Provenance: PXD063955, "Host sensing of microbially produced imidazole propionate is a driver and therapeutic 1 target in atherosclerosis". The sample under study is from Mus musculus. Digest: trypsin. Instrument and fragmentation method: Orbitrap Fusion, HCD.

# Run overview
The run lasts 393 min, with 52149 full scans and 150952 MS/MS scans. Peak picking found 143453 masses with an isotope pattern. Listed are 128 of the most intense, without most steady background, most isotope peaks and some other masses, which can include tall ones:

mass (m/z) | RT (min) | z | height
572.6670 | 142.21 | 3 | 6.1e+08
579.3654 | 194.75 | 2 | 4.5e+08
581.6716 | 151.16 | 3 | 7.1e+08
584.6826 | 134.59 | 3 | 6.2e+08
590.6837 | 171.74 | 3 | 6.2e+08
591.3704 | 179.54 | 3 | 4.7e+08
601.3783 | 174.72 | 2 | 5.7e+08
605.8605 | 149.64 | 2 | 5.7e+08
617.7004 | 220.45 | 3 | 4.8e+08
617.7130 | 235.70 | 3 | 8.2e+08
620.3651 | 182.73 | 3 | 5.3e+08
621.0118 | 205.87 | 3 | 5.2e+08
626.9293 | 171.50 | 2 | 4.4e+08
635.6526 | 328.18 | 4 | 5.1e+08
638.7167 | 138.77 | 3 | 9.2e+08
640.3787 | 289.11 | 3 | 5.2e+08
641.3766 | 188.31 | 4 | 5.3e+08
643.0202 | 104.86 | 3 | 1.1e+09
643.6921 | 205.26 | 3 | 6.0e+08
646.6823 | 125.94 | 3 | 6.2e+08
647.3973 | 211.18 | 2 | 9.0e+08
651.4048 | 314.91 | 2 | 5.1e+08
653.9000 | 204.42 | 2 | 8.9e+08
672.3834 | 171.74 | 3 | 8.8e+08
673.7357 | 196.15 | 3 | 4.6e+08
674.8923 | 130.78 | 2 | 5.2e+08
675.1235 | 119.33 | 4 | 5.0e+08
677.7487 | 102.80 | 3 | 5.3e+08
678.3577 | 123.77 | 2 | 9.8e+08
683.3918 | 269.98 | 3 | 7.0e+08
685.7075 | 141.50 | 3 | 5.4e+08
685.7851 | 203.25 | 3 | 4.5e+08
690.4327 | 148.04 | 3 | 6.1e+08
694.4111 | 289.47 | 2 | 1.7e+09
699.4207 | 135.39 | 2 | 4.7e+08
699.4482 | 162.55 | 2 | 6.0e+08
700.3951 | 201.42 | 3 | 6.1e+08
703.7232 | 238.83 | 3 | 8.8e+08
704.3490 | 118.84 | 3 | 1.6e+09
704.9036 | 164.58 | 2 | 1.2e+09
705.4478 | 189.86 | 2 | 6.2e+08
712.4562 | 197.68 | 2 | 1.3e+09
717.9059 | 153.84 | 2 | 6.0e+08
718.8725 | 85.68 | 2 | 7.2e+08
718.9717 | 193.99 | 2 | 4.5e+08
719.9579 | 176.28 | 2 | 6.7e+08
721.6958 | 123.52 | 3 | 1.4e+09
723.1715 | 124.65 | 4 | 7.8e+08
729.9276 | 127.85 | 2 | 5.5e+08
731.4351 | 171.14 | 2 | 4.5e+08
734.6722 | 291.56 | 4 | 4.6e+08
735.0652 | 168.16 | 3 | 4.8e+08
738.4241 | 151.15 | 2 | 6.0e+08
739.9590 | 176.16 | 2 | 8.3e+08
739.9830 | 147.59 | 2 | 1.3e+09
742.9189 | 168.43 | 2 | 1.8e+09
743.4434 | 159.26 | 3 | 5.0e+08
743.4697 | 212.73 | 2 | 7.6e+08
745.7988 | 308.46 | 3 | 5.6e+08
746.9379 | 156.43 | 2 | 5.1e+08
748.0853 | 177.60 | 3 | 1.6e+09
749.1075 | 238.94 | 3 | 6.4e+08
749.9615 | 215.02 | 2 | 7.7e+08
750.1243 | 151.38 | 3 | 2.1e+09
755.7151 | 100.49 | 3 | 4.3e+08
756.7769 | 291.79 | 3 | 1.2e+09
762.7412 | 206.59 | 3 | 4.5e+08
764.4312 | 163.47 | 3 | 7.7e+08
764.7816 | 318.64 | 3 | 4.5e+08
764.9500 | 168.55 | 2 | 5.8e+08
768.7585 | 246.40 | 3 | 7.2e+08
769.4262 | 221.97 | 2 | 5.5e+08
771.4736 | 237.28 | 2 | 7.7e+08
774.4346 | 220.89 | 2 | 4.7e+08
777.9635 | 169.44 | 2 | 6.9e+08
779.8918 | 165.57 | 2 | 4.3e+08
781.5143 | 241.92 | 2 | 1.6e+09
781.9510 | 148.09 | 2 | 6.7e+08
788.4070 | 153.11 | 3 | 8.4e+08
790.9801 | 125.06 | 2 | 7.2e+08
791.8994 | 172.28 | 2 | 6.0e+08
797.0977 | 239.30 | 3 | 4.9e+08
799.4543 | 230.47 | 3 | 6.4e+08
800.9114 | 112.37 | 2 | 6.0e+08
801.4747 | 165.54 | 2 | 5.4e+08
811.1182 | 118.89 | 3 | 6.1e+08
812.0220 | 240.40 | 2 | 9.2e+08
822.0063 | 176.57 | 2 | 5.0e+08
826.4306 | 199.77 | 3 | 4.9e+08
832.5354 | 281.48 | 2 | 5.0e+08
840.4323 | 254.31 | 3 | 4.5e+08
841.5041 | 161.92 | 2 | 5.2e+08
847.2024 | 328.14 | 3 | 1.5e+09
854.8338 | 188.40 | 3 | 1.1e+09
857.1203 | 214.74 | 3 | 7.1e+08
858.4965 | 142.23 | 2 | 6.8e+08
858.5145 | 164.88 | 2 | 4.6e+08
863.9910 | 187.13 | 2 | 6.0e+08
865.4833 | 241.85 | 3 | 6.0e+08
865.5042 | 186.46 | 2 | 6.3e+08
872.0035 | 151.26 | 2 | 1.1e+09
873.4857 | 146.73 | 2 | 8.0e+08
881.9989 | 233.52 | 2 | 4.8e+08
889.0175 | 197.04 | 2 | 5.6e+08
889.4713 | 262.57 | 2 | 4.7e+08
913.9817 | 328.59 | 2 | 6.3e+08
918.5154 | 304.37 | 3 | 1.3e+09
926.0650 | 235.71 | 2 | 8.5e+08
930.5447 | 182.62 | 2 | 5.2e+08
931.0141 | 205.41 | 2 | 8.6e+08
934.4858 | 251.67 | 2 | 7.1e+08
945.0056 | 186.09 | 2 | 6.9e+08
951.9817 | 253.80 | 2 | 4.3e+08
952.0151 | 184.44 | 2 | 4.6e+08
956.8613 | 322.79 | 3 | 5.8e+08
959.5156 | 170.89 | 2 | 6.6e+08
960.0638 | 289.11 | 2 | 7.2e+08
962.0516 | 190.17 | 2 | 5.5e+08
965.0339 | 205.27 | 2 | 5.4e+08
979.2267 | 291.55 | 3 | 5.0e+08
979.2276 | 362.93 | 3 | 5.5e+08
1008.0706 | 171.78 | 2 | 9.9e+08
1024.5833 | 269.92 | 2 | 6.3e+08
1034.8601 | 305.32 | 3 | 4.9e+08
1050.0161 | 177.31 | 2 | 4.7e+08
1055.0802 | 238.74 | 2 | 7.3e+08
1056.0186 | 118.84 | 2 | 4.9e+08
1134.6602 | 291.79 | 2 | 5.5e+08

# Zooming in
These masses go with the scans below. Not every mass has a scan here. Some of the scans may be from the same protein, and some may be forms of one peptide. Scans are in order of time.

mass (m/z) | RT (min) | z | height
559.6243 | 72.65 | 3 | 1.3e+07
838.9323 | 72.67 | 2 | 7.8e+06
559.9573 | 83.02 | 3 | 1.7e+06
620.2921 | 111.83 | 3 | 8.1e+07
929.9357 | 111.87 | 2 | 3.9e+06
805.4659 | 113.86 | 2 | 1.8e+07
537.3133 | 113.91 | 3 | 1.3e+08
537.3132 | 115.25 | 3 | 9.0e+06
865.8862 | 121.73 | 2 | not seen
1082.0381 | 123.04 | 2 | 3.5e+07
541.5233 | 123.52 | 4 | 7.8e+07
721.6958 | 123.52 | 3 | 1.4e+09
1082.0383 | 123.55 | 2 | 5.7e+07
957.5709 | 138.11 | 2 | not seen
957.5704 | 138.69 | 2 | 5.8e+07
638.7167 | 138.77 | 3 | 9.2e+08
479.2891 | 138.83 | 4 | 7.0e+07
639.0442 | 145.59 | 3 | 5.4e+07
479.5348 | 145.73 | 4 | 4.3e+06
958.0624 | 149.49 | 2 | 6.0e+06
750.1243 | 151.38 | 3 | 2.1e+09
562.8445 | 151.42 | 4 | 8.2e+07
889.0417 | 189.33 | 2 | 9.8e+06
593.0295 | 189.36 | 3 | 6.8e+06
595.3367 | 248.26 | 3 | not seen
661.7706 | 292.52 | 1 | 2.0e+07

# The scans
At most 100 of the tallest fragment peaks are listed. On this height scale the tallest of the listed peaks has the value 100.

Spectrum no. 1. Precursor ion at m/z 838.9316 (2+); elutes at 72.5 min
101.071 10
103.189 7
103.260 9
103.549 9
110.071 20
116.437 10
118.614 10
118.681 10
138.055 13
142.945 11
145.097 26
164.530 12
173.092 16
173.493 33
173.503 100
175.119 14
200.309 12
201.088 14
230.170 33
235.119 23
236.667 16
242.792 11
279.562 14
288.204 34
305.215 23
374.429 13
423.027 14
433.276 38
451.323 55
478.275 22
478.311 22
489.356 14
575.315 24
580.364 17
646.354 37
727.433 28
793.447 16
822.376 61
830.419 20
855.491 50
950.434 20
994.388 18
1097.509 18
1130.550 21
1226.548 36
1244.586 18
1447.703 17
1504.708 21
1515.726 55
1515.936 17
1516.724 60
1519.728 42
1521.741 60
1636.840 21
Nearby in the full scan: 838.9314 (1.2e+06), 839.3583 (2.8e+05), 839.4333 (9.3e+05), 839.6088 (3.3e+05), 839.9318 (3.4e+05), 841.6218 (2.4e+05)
Matched peaks:
101.071: imm(Q)
305.215: cleaved tag
433.276: b1
451.323: y1
580.364: y2
727.433: y3
822.376: b4
830.419: p-NH3++
855.491: y4
950.434: b5
1097.509: b6
1130.550: y6
1226.548: b7
1244.586: y7
Assignment: (tmtpro)-QNC(cam)DQFEK(tmtpro)
Confidence: 99%
Could also be: none
Source protein: Albumin (ALB, P02769, Bos taurus), a common contaminant

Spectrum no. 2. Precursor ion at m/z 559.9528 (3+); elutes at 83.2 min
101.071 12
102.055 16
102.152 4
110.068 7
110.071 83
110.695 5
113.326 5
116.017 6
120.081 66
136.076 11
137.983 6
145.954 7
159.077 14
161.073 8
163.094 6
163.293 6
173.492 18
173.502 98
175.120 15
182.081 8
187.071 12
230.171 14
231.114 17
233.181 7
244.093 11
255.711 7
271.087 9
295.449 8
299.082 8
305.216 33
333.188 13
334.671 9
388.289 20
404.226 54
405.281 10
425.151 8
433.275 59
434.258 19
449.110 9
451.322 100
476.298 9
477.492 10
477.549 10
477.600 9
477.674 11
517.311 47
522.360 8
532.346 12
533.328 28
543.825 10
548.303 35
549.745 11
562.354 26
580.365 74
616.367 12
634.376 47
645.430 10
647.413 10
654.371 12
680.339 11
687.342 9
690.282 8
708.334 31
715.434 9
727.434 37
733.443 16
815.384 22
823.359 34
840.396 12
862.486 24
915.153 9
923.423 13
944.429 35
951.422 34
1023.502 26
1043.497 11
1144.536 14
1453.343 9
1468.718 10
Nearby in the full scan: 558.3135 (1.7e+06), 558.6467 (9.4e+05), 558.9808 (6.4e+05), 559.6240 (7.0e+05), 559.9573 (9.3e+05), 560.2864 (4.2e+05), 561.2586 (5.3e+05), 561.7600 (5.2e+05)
Against scan 1, the neutral mass is about 0.99 Da heavier. The peaks in common include that scan's b1, y1, y2 and y3. Shifted by that mass: that scan's b4 to 823.359, b5 to 951.422.
Matched peaks:
101.071: imm(Q)
102.055: imm(E)
120.081: imm(F)
305.216: cleaved tag
405.281: a1
433.275: b1
451.322: y1
548.303: b2
562.354: y2-H2O
580.365: y2
680.339: a3
708.334: b3
727.434: y3
823.359: b4
923.423: a5
951.422: b5
Assignment: (tmtpro)-QN(deam)C(cam)DQFEK(tmtpro)
Confidence: 80%
Could also be: (tmtpro)-Q(deam)NC(cam)DQFEK(tmtpro) [20%]
Source protein: Albumin (ALB, P02769, Bos taurus), a common contaminant

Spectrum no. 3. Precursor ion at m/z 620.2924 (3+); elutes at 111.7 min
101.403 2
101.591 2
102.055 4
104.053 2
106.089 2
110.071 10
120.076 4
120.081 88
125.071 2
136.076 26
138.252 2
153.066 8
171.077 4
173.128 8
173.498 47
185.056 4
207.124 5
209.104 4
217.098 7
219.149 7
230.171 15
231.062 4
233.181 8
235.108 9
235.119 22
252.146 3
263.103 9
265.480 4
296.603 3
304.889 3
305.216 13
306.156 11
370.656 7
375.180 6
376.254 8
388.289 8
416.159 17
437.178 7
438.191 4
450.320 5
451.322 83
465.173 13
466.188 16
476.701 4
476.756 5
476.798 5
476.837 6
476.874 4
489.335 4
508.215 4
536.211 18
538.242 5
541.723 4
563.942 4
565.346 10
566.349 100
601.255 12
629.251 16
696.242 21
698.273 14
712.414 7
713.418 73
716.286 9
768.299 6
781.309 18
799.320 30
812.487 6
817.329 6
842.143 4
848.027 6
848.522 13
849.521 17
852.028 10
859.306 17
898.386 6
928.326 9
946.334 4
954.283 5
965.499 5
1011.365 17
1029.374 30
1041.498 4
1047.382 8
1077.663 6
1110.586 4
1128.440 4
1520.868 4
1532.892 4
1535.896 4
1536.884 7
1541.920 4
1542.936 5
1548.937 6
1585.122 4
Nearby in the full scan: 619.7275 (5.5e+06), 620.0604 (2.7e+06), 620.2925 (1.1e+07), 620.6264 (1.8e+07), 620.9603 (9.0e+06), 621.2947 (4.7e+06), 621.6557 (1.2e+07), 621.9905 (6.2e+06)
Matched peaks:
110.071: imm(H)
120.081: imm(F)
136.076: imm(Y)
207.124: internal PH-CO
209.104: internal HA
231.062: b2
235.108: internal FD-CO
235.119: internal PH
263.103: internal FD
305.216: cleaved tag
306.156: internal PHA
437.178: a4
451.322: y1
465.173: b4
466.188: internal PHAC(cam)
508.215: a5
536.211: b5
566.349: y2
629.251: internal PHAC(cam)Y
696.242: b6
713.418: y3
716.286: internal PHAC(cam)YS
812.487: y4
859.306: b7
928.326: b8-H2O
946.334: b8
1029.374: b9-H2O
1047.382: b9
1128.440: b10-H2O
Assignment: DDPHAC(cam)YSTVFDK(tmtpro)
Confidence: 99%
Could also be: none
Source protein: Albumin (ALB, P02769, Bos taurus), a common contaminant

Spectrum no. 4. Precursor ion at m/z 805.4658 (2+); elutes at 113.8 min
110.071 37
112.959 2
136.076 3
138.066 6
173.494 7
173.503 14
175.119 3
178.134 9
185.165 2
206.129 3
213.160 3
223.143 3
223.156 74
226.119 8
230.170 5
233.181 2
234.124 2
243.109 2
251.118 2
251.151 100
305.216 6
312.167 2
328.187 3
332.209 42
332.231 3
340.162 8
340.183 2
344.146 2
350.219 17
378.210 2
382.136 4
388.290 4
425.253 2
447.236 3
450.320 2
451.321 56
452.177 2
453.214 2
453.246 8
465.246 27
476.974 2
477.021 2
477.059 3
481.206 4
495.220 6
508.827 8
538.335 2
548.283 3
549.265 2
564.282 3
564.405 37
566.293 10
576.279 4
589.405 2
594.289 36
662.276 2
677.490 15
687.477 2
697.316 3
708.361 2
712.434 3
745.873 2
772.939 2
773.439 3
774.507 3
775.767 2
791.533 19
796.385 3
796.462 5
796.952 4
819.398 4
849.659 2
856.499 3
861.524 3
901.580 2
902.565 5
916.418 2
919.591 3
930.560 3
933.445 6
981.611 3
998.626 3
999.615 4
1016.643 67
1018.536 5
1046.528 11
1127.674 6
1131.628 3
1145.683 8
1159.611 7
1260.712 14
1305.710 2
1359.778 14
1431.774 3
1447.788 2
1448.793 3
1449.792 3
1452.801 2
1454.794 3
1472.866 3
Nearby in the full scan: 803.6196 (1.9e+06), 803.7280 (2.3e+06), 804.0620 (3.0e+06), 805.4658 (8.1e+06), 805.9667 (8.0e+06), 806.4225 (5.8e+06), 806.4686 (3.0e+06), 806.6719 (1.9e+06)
Matched peaks:
110.071: imm(H)
185.165: internal LV-CO
213.160: internal LV
223.156: a2
226.119: internal PQ
243.109: internal QN
251.151: b2
305.216: cleaved tag
328.187: internal LVD
332.209: b3-H2O
340.162: internal PQN
344.146: internal VDE
350.219: b3
447.236: b4-H2O
451.321: y1
453.246: internal PQNL
465.246: b4
508.827: y6++
564.405: y2
566.293: a5
576.279: b5-H2O
594.289: b5
677.490: y3
774.507: y4-NH3
791.533: y4
796.462: p-H2O++
796.952: p-NH3++
819.398: b7
902.565: y5-NH3
916.418: b8-NH3
919.591: y5
933.445: b8
999.615: y6-NH3
1016.643: y6
1018.536: a9
1046.528: b9
1127.674: y7-H2O
1145.683: y7
1159.611: b10
1260.712: y8
1359.778: y9
1472.866: y10
Assignment: HLVDEPQNLIK(tmtpro)
Confidence: 99%
Could also be: none
Source protein: Albumin (ALB, P02769, Bos taurus), a common contaminant

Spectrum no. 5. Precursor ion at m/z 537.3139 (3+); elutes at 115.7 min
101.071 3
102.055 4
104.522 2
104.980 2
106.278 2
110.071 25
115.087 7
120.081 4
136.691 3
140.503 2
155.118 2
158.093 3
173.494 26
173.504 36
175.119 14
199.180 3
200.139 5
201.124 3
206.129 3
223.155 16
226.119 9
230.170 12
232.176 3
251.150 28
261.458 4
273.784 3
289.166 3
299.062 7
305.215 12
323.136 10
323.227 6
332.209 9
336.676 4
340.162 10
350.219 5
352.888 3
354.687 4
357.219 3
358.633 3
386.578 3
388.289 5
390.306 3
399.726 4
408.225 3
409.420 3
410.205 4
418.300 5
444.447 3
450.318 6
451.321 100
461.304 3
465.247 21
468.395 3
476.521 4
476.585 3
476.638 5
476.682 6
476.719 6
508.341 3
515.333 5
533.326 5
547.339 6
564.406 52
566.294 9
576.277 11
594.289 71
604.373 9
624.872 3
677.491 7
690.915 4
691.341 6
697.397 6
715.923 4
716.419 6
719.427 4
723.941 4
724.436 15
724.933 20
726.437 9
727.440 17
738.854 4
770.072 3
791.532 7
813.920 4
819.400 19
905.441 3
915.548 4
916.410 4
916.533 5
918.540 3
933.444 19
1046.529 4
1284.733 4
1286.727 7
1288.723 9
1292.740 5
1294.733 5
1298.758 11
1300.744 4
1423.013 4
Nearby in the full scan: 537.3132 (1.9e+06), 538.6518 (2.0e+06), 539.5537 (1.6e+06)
The same neutral mass as scan 4, in a different charge state, but 2 min later. Recurring here: scan 4's b5, b7, b8, b9, y1, y2, y3 and y4.
Matched peaks:
101.071: imm(Q)
102.055: imm(E)
110.071: imm(H)
223.155: a2
226.119: internal PQ
251.150: b2
305.215: cleaved tag
332.209: b3-H2O
340.162: internal PQN
350.219: b3
410.205: b7++
451.321: y1
465.247: b4
564.406: y2
566.294: a5
576.277: b5-H2O
594.289: b5
677.491: y3
691.341: b6
791.532: y4
819.400: b7
916.410: b8-NH3
933.444: b8
1046.529: b9
Assignment: HLVDEPQNLIK(tmtpro)
Confidence: 99%
Could also be: none
Source protein: Albumin (ALB, P02769, Bos taurus), a common contaminant

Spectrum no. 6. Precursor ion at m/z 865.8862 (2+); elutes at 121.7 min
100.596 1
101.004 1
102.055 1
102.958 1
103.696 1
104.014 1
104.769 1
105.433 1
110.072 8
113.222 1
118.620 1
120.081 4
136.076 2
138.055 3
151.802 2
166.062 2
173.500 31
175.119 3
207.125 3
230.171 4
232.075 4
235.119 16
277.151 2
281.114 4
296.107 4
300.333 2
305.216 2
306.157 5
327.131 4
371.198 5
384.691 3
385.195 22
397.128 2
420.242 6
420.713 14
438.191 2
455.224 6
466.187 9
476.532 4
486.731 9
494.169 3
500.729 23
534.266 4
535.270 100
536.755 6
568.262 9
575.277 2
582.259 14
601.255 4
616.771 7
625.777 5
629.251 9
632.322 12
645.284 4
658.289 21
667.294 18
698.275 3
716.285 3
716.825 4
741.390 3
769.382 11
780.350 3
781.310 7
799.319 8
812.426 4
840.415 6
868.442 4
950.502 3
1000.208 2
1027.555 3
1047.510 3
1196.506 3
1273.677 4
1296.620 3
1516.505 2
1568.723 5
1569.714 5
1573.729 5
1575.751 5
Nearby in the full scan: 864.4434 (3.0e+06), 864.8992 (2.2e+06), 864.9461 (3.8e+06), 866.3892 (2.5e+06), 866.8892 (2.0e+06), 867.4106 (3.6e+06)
Matched peaks:
110.072: imm(H)
120.081: imm(F)
136.076: imm(Y)
207.125: internal PH-CO
232.075: internal AC(cam)
235.119: internal PH
281.114: y2
305.216: cleaved tag
306.157: internal PHA
420.242: b1
466.187: internal PHAC(cam)
500.729: b6++
535.270: b2
568.262: y5
582.259: b7++
616.771: b8-H2O++
625.777: b8++
629.251: internal PHAC(cam)Y
632.322: b3
667.294: b9-H2O++
716.285: internal PHAC(cam)YS
716.825: b10-H2O++
741.390: a4
769.382: b4
812.426: a5
840.415: b5
1196.506: y10
Assignment: (tmtpro)-DDPHAC(cam)YSTVFD
Confidence: 99%
Could also be: none
Source protein: Albumin (ALB, P02769, Bos taurus), a common contaminant

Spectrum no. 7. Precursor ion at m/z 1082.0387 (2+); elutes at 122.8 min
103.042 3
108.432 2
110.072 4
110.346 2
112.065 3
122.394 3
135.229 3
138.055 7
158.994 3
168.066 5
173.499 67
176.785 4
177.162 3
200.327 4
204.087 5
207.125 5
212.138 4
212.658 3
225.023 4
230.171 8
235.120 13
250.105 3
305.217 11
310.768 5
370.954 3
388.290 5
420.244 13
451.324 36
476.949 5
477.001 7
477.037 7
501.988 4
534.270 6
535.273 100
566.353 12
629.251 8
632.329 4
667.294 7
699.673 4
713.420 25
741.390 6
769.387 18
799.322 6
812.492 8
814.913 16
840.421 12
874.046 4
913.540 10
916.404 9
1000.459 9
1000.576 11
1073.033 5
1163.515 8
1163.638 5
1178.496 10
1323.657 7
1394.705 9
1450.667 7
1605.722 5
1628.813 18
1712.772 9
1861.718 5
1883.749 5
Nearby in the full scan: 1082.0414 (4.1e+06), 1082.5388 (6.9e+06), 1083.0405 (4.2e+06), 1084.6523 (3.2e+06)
Against scan 3, this peptide measures about 304.21 Da heavier. Recurring here: that scan's y1, y2, y3 and y4. Moved by the same mass: that scan's b2 to 535.273, b4 to 769.387, b5 to 840.421, b6 to 1000.459, b7 to 1163.515.
Matched peaks:
110.072: imm(H)
207.125: internal PH-CO
235.120: internal PH
305.217: cleaved tag
420.244: b1
451.324: y1
535.273: b2
566.353: y2
629.251: internal PHAC(cam)Y
632.329: b3
667.294: b9-H2O++
713.420: y3
741.390: a4
769.387: b4
812.492: y4
814.913: y11++
840.421: b5
913.540: y5
1000.459: b6
1000.576: y6
1073.033: p-H2O++
1163.515: b7
1163.638: y7
1323.657: y8
1394.705: y9
1450.667: b10
1628.813: y11
1712.772: b12
Assignment: (tmtpro)-DDPHAC(cam)YSTVFDK(tmtpro)
Confidence: 99%
Could also be: none
Source protein: Albumin (ALB, P02769, Bos taurus), a common contaminant

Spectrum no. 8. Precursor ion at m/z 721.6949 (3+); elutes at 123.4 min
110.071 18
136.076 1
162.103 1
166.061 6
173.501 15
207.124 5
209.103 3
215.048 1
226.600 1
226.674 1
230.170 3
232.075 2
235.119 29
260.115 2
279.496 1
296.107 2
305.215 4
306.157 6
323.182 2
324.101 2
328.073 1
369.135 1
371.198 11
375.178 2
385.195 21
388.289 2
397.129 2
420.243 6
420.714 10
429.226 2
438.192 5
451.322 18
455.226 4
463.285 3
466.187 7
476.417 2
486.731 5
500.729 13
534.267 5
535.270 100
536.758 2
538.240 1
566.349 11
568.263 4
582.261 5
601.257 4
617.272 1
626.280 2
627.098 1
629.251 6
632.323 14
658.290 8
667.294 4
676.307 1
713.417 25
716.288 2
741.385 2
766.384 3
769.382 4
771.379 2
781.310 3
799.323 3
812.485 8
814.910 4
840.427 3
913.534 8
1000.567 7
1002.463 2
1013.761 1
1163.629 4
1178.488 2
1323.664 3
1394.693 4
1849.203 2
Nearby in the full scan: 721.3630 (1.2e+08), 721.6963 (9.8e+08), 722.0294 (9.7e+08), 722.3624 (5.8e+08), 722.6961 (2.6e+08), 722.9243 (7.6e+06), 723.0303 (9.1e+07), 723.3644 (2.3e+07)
Same neutral mass as scan 7, at another charge. Recurring here: scan 7's y3, y4, y5, y6, y7, y8, y9 and y11++.
Matched peaks:
110.071: imm(H)
136.076: imm(Y)
207.124: internal PH-CO
209.103: internal HA
232.075: internal AC(cam)
235.119: internal PH
296.107: internal C(cam)Y-CO
305.215: cleaved tag
306.157: internal PHA
324.101: internal C(cam)Y
369.135: internal HAC(cam)
385.195: b4++
420.243: b1
420.714: b5++
451.322: y1
466.187: internal PHAC(cam)
500.729: b6++
535.270: b2
566.349: y2
582.261: b7++
629.251: internal PHAC(cam)Y
632.323: b3
667.294: b9-H2O++
676.307: b9++
713.417: y3
716.288: internal PHAC(cam)YS
741.385: a4
766.384: y10++
769.382: b4
812.485: y4
814.910: y11++
840.427: b5
913.534: y5
1000.567: y6
1163.629: y7
1323.664: y8
1394.693: y9
Assignment: (tmtpro)-DDPHAC(cam)YSTVFDK(tmtpro)
Confidence: 99%
Could also be: none
Source protein: Albumin (ALB, P02769, Bos taurus), a common contaminant

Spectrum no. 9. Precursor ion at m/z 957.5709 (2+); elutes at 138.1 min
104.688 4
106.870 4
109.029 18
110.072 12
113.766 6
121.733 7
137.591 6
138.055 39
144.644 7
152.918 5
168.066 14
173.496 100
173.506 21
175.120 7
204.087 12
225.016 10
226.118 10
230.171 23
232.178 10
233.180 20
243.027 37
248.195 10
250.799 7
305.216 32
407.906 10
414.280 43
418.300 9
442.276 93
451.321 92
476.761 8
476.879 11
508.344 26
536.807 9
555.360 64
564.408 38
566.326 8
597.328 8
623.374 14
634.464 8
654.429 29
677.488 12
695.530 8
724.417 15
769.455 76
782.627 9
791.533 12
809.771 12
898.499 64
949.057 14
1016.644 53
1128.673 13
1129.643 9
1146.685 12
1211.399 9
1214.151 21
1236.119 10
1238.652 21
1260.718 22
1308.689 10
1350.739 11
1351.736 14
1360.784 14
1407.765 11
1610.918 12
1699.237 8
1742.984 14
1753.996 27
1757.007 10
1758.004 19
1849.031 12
Against scan 5, this peptide measures about 304.21 Da heavier. The peaks in common include that scan's y1, y2, y3 and y4. Moved by the same mass: scan 5's b2 to 555.360, b3 to 654.429, b4 to 769.455, b5 to 898.499, b9 to 1350.739.
Matched peaks:
110.072: imm(H)
226.118: internal PQ
305.216: cleaved tag
414.280: a1
442.276: b1
451.321: y1
555.360: b2
564.408: y2
654.429: b3
677.488: y3
769.455: b4
791.533: y4
898.499: b5
949.057: p-NH3++
1016.644: y6
1128.673: y7-NH3
1260.718: y8
1350.739: b9
1351.736: b9 M+1
Assignment: (tmtpro)-HLVDEPQNLIK(tmtpro)
Confidence: 99%
Could also be: none
Source protein: Albumin (ALB, P02769, Bos taurus), a common contaminant

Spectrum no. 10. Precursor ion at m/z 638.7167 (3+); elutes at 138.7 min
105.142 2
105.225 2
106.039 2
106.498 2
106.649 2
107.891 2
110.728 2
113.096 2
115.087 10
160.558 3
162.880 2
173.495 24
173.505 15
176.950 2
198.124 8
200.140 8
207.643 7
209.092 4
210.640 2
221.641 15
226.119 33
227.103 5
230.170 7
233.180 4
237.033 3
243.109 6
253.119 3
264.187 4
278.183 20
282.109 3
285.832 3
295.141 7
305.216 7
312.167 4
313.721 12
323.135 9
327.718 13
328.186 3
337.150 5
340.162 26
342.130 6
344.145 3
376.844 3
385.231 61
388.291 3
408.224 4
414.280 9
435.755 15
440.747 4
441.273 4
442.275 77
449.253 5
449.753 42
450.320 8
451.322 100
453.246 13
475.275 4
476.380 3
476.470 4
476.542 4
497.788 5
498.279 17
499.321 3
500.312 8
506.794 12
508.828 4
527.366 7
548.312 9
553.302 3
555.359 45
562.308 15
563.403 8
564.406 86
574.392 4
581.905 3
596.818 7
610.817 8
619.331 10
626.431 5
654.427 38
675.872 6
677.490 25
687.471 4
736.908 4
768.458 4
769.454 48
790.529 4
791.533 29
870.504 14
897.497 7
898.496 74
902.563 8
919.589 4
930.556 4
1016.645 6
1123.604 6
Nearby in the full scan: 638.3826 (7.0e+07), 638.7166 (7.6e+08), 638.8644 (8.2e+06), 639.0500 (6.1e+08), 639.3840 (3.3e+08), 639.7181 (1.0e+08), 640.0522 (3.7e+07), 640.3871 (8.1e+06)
The same neutral mass as scan 9, at another charge. Recurring here: that scan's b3, b4, b5, y1, y2, y3, y4 and y6.
Matched peaks:
198.124: internal PQ-CO
209.092: internal EP-H2O
221.641: b1++
226.119: internal PQ
227.103: internal EP
243.109: internal QN
278.183: b2++
305.216: cleaved tag
327.718: b3++
328.186: internal LVD
340.162: internal PQN
342.130: internal DEP
344.145: internal VDE
385.231: b4++
414.280: a1
440.747: b5-H2O++
442.275: b1
449.753: b5++
451.322: y1
453.246: internal PQNL
498.279: b6++
500.312: y6-NH3++
508.828: y6++
527.366: a2
553.302: b7-H2O++
555.359: b2
562.308: b7++
564.406: y2
610.817: b8-NH3++
619.331: b8++
626.431: a3
654.427: b3
675.872: b9++
677.490: y3
769.454: b4
791.533: y4
870.504: a5
898.496: b5
902.563: y5-NH3
919.589: y5
1016.645: y6
1123.604: b7
Assignment: (tmtpro)-HLVDEPQNLIK(tmtpro)
Confidence: 99%
Could also be: none
Source protein: Albumin (ALB, P02769, Bos taurus), a common contaminant

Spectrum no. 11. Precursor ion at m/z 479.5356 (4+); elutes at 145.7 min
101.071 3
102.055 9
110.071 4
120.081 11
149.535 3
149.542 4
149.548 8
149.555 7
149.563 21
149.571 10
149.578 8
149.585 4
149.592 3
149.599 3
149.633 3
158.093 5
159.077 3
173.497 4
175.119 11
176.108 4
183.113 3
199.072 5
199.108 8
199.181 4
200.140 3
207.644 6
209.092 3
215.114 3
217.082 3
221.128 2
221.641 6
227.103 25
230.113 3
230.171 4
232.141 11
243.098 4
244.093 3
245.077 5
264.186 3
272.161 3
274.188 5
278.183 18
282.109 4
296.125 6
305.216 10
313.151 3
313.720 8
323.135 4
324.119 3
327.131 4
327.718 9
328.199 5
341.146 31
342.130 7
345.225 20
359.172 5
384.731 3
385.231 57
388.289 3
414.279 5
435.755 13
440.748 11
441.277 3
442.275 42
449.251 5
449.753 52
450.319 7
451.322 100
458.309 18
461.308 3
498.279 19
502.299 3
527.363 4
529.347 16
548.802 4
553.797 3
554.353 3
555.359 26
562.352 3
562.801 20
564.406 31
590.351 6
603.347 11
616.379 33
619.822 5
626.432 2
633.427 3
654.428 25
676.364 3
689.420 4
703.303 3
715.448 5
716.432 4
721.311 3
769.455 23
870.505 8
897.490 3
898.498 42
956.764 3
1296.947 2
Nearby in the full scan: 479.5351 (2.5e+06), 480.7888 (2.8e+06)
Compared with scan 10, the neutral mass is about 0.99 Da heavier. The peaks in common include that scan's b3++, b4, b4++, b5, b5++, b6++, y1 and y2. Moved by the same mass, divided by the ion's charge: that scan's b7++ to 562.801, b8++ to 619.822, b9++ to 676.364.
Matched peaks:
102.055: imm(E)
110.071: imm(H)
199.108: internal EP-CO
209.092: internal EP-H2O
217.082: internal DE-CO
221.641: b1++
227.103: internal EP
244.093: internal Q(deam)N
245.077: internal DE
278.183: b2++
305.216: cleaved tag
324.119: internal DEP-H2O
327.718: b3++
341.146: internal PQ(deam)N
342.130: internal DEP
385.231: b4++
414.279: a1
440.748: b5-H2O++
442.275: b1
449.753: b5++
451.322: y1
498.279: b6++
527.363: a2
553.797: b7-H2O++
555.359: b2
562.801: b7++
564.406: y2
619.822: b8++
626.432: a3
654.428: b3
676.364: b9++
769.455: b4
870.505: a5
898.498: b5
Assignment: (tmtpro)-HLVDEPQ(deam)NLIK(tmtpro)
Confidence: 80%
Could also be: (tmtpro)-HLVDEPQN(deam)LIK(tmtpro) [15%]
Source protein: Albumin (ALB, P02769, Bos taurus), a common contaminant

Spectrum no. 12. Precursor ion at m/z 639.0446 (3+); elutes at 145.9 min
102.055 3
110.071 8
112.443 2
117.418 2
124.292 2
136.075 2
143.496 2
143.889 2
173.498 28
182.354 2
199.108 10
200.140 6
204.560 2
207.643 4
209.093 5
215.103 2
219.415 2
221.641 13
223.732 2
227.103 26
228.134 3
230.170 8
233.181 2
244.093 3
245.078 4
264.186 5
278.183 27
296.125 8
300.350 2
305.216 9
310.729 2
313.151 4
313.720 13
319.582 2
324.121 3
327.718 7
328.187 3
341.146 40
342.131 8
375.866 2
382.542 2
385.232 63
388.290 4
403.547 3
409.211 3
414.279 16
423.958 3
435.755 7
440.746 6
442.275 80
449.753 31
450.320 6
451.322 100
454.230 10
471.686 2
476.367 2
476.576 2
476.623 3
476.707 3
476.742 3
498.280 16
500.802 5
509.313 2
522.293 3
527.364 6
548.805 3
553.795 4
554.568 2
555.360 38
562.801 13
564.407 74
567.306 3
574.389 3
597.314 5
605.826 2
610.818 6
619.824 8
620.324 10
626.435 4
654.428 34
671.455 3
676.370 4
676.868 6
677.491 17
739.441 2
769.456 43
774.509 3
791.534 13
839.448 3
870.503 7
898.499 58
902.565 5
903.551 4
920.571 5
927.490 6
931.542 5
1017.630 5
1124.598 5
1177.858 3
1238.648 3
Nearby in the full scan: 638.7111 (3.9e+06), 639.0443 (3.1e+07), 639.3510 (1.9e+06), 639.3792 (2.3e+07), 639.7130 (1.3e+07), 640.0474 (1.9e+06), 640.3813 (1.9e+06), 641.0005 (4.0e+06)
Compared with scan 10, the neutral mass is about 0.98 Da heavier. Shared peaks include scan 10's b4++, b5, b5++, b6++, y1, y2, y3 and y4. Moved by the same mass, divided by the ion's charge: scan 10's b7 to 1124.598, b7++ to 562.801, b8++ to 619.824, b9++ to 676.370, y5 to 920.571.
Matched peaks:
102.055: imm(E)
110.071: imm(H)
199.108: internal EP-CO
200.140: internal NL-CO
209.093: internal EP-H2O
215.103: internal VD
221.641: b1++
227.103: internal EP
228.134: internal NL
244.093: internal Q(deam)N
245.078: internal DE
278.183: b2++
305.216: cleaved tag
324.121: internal DEP-H2O
327.718: b3++
328.187: internal LVD
341.146: internal PQ(deam)N
342.131: internal DEP
385.232: b4++
414.279: a1
440.746: b5-H2O++
442.275: b1
449.753: b5++
451.322: y1
454.230: internal PQ(deam)NL
498.280: b6++
500.802: y6-NH3++
527.364: a2
553.795: b7-H2O++
555.360: b2
562.801: b7++
564.407: y2
610.818: b8-H2O++
619.824: b8++
620.324: b8++ M+1
626.435: a3
654.428: b3
676.370: b9++
676.868: b9++ M+1
677.491: y3
769.456: b4
774.509: y4-NH3
791.534: y4
870.503: a5
898.499: b5
903.551: y5-NH3
920.571: y5
1017.630: y6
1124.598: b7
1238.648: b8
Assignment: (tmtpro)-HLVDEPQ(deam)NLIK(tmtpro)
Confidence: 99%
Could also be: none
Source protein: Albumin (ALB, P02769, Bos taurus), a common contaminant

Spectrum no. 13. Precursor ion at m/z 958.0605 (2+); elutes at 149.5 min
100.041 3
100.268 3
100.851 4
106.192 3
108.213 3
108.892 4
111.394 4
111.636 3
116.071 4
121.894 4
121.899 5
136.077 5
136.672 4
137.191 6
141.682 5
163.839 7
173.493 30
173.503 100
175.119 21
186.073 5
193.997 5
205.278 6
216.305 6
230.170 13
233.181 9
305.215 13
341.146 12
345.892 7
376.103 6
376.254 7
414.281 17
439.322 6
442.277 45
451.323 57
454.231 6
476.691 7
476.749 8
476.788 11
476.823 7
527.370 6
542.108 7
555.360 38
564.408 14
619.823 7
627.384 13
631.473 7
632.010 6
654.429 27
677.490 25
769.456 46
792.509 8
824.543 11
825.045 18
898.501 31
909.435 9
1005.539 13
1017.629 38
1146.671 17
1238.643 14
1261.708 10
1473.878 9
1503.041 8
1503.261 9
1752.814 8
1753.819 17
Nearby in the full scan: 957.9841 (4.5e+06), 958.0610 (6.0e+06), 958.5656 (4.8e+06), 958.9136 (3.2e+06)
Same neutral mass as scan 12, at another charge, but 4 min later. A modification may sit on another residue here, which would move the fragments between the two sites. Shared peaks include that scan's b4, b5, b8, b8++, y1, y2, y3 and y6.
Matched peaks:
305.215: cleaved tag
341.146: internal PQN(deam)
414.281: a1
442.277: b1
451.323: y1
454.231: internal PQN(deam)L
527.370: a2
555.360: b2
564.408: y2
619.823: b8++
654.429: b3
677.490: y3
769.456: b4
792.509: y4
898.501: b5
1017.629: y6
1146.671: y7
1238.643: b8
1261.708: y8
Assignment: (tmtpro)-HLVDEPQN(deam)LIK(tmtpro)
Confidence: 95%
Could also be: none
Source protein: Albumin (ALB, P02769, Bos taurus), a common contaminant

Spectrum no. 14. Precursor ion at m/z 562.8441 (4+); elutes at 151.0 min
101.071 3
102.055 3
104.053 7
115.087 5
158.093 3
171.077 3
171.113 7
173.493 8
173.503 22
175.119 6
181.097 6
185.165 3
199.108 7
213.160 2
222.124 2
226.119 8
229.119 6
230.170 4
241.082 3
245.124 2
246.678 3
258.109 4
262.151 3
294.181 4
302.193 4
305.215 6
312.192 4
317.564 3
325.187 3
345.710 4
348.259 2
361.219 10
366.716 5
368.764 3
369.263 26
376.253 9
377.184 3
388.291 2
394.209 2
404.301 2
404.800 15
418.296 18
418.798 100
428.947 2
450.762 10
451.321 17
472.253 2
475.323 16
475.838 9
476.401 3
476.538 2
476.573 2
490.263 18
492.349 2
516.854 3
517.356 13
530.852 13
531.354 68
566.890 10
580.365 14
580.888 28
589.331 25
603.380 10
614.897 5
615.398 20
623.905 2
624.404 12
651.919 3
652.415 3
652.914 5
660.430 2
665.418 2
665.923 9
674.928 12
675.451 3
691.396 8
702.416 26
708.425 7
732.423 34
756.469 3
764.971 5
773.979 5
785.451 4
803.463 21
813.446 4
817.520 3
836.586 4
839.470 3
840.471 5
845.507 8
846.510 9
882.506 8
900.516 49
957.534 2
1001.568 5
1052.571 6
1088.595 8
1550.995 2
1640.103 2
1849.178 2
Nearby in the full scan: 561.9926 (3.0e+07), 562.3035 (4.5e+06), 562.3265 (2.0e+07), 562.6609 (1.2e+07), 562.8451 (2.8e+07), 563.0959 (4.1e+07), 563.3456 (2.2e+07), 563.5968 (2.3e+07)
Matched peaks:
101.071: imm(Q)
102.055: imm(E)
158.093: y1-NH3
171.113: internal TP-CO
175.119: y1
181.097: internal TP-H2O
185.165: internal LV-CO
199.108: internal TP
213.160: internal LV
226.119: internal PQ
229.119: internal VE
245.124: y2-NH3
262.151: y2
294.181: internal PTL-H2O
305.215: cleaved tag
312.192: internal PTL
325.187: internal VPQ
361.219: y3
369.263: b1++
418.798: b2++
450.762: y8++
472.253: y4-H2O
490.263: y4
531.354: b4++
580.888: b5++
589.331: y5
615.398: b6-H2O++
624.404: b6++
665.923: b7-H2O++
674.928: b7++
702.416: y6
764.971: b9-H2O++
773.979: b9++
785.451: y7-H2O
803.463: y7
836.586: b2
882.506: y8-H2O
900.516: y8
1001.568: y9
1088.595: y10
Assignment: (tmtpro)-K(tmtpro)VPQVSTPTLVEVSR
Confidence: 99%
Could also be: none
Source protein: Albumin (ALB, P02769, Bos taurus), a common contaminant

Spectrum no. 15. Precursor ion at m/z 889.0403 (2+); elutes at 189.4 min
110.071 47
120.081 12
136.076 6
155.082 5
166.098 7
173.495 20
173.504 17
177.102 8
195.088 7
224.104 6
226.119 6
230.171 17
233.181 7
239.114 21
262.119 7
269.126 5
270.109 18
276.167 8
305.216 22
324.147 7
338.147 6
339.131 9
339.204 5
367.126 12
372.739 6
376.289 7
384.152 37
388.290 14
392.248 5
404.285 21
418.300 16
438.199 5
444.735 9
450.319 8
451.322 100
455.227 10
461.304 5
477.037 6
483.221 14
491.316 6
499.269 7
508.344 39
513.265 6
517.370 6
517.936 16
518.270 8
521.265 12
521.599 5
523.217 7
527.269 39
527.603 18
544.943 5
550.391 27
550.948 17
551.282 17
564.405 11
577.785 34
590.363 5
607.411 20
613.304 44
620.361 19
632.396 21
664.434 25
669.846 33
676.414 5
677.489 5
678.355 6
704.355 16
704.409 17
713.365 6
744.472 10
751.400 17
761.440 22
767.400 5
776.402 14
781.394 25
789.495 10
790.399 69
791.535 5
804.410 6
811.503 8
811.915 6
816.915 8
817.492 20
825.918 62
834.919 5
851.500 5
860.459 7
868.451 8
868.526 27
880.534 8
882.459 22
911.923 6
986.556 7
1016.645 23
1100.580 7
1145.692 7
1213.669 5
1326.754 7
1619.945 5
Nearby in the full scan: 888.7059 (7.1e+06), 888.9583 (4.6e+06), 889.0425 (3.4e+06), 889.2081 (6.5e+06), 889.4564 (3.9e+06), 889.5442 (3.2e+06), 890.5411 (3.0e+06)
Relative to scan 9, the neutral mass is about 137.06 Da lighter. Recurring here: scan 9's y1, y2, y3, y4 and y6. Shifted by that mass: that scan's b2 to 418.300 (b1 here), b3 to 517.370 (b2 here), b4 to 632.396 (b3 here), b5 to 761.440 (b4 here), b9 to 1213.669 (b8 here).
Matched peaks:
305.216: cleaved tag
418.300: b1
451.322: y1
517.370: b2
564.405: y2
632.396: b3
677.489: y3
761.440: b4
791.535: y4
880.534: p-NH3++
986.556: b6
1016.645: y6
1145.692: y7
1213.669: b8
1326.754: b9
Assignment: (tmtpro)-LVDEPQNLIK(tmtpro)
Confidence: 99%
Could also be: none
Source protein: Albumin (ALB, P02769, Bos taurus), a common contaminant

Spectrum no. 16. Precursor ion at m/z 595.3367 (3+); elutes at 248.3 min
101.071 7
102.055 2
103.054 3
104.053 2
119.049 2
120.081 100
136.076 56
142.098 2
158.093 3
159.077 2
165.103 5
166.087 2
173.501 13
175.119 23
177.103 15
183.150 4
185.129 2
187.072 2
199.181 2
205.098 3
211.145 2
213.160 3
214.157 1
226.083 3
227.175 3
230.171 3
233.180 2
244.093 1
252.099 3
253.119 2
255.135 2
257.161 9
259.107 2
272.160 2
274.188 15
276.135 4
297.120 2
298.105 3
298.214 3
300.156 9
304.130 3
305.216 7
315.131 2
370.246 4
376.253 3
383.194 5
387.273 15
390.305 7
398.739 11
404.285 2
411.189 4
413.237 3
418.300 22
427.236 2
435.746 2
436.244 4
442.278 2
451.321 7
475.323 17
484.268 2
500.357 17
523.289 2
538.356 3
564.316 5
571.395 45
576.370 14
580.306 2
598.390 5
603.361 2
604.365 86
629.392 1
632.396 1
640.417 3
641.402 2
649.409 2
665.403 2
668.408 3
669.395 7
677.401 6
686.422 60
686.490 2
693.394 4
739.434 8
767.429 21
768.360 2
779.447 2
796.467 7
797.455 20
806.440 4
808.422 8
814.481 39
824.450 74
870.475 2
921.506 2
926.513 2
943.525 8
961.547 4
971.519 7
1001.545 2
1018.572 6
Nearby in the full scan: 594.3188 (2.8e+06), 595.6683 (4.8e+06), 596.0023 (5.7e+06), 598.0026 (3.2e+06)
Matched peaks:
101.071: imm(Q)
102.055: imm(E)
120.081: imm(F)
136.076: imm(Y)
158.093: y1-NH3
159.077: internal GE-CO
175.119: y1
177.103: internal GF-CO
185.129: internal AL
187.072: internal GE
199.181: internal LI-CO
205.098: internal GF
213.160: internal IV
227.175: internal LI
257.161: y2-NH3
274.188: y2
276.135: internal FQ
298.214: internal ALI
305.216: cleaved tag
370.246: y3-NH3
387.273: y3
390.305: a1
398.739: y7-NH3++
418.300: b1
475.323: b2
500.357: y4
571.395: y5
576.370: a3
604.365: b3
668.408: y6-NH3
739.434: a4
767.429: b4
796.467: y7-NH3
806.440: b5-H2O
824.450: b5
943.525: a6
971.519: b6
Assignment: (tmtpro)-LGEYGFQNALIVR
Confidence: 80%
Could also be: (tmtpro)-LGEYGFQNAILVR [10%]
Source protein: Albumin (ALB, P02769, Bos taurus), a common contaminant

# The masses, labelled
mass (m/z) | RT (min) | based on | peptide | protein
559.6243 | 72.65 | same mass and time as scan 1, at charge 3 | (tmtpro)-QNC(cam)DQFEK(tmtpro) | ALB of Bos taurus, a contaminant
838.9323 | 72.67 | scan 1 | (tmtpro)-QNC(cam)DQFEK(tmtpro) | ALB of Bos taurus, a contaminant
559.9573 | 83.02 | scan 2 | (tmtpro)-QN(deam)C(cam)DQFEK(tmtpro) (site uncertain) | ALB of Bos taurus, a contaminant
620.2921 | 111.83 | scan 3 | DDPHAC(cam)YSTVFDK(tmtpro) | ALB of Bos taurus, a contaminant
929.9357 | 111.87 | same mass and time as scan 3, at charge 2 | DDPHAC(cam)YSTVFDK(tmtpro) | ALB of Bos taurus, a contaminant
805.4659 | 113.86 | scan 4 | HLVDEPQNLIK(tmtpro) | ALB of Bos taurus, a contaminant
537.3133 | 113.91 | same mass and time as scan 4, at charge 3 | HLVDEPQNLIK(tmtpro) | ALB of Bos taurus, a contaminant
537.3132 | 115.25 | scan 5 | HLVDEPQNLIK(tmtpro) | ALB of Bos taurus, a contaminant
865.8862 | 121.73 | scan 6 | (tmtpro)-DDPHAC(cam)YSTVFD | ALB of Bos taurus, a contaminant
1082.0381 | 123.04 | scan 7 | (tmtpro)-DDPHAC(cam)YSTVFDK(tmtpro) | ALB of Bos taurus, a contaminant
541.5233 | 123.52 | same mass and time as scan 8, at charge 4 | (tmtpro)-DDPHAC(cam)YSTVFDK(tmtpro) | ALB of Bos taurus, a contaminant
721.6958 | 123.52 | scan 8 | (tmtpro)-DDPHAC(cam)YSTVFDK(tmtpro) | ALB of Bos taurus, a contaminant
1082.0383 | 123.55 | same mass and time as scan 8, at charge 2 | (tmtpro)-DDPHAC(cam)YSTVFDK(tmtpro) | ALB of Bos taurus, a contaminant
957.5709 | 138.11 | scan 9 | (tmtpro)-HLVDEPQNLIK(tmtpro) | ALB of Bos taurus, a contaminant
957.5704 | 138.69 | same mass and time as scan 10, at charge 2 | (tmtpro)-HLVDEPQNLIK(tmtpro) | ALB of Bos taurus, a contaminant
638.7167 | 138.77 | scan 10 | (tmtpro)-HLVDEPQNLIK(tmtpro) | ALB of Bos taurus, a contaminant
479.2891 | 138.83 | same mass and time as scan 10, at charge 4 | (tmtpro)-HLVDEPQNLIK(tmtpro) | ALB of Bos taurus, a contaminant
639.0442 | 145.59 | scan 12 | (tmtpro)-HLVDEPQ(deam)NLIK(tmtpro) | ALB of Bos taurus, a contaminant
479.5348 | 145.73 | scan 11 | (tmtpro)-HLVDEPQ(deam)NLIK(tmtpro) (site uncertain) | ALB of Bos taurus, a contaminant
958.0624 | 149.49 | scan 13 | (tmtpro)-HLVDEPQN(deam)LIK(tmtpro) | ALB of Bos taurus, a contaminant
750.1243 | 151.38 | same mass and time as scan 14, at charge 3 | (tmtpro)-K(tmtpro)VPQVSTPTLVEVSR | ALB of Bos taurus, a contaminant
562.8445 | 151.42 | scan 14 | (tmtpro)-K(tmtpro)VPQVSTPTLVEVSR | ALB of Bos taurus, a contaminant
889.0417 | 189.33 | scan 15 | (tmtpro)-LVDEPQNLIK(tmtpro) | ALB of Bos taurus, a contaminant
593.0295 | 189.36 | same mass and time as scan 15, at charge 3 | (tmtpro)-LVDEPQNLIK(tmtpro) | ALB of Bos taurus, a contaminant
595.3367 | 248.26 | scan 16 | (tmtpro)-LGEYGFQNALIVR (I or L uncertain) | ALB of Bos taurus, a contaminant
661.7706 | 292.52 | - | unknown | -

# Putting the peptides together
- Scans 1, 2, 3, 4, 5, 6, 7, 8, 9, 10, 11, 12, 13, 14, 15 and 16: 7 peptides of Albumin (ALB, P02769, Bos taurus), a common contaminant. These scans cover residues 387-399, 402-433 and 437-451 of its 607 residues.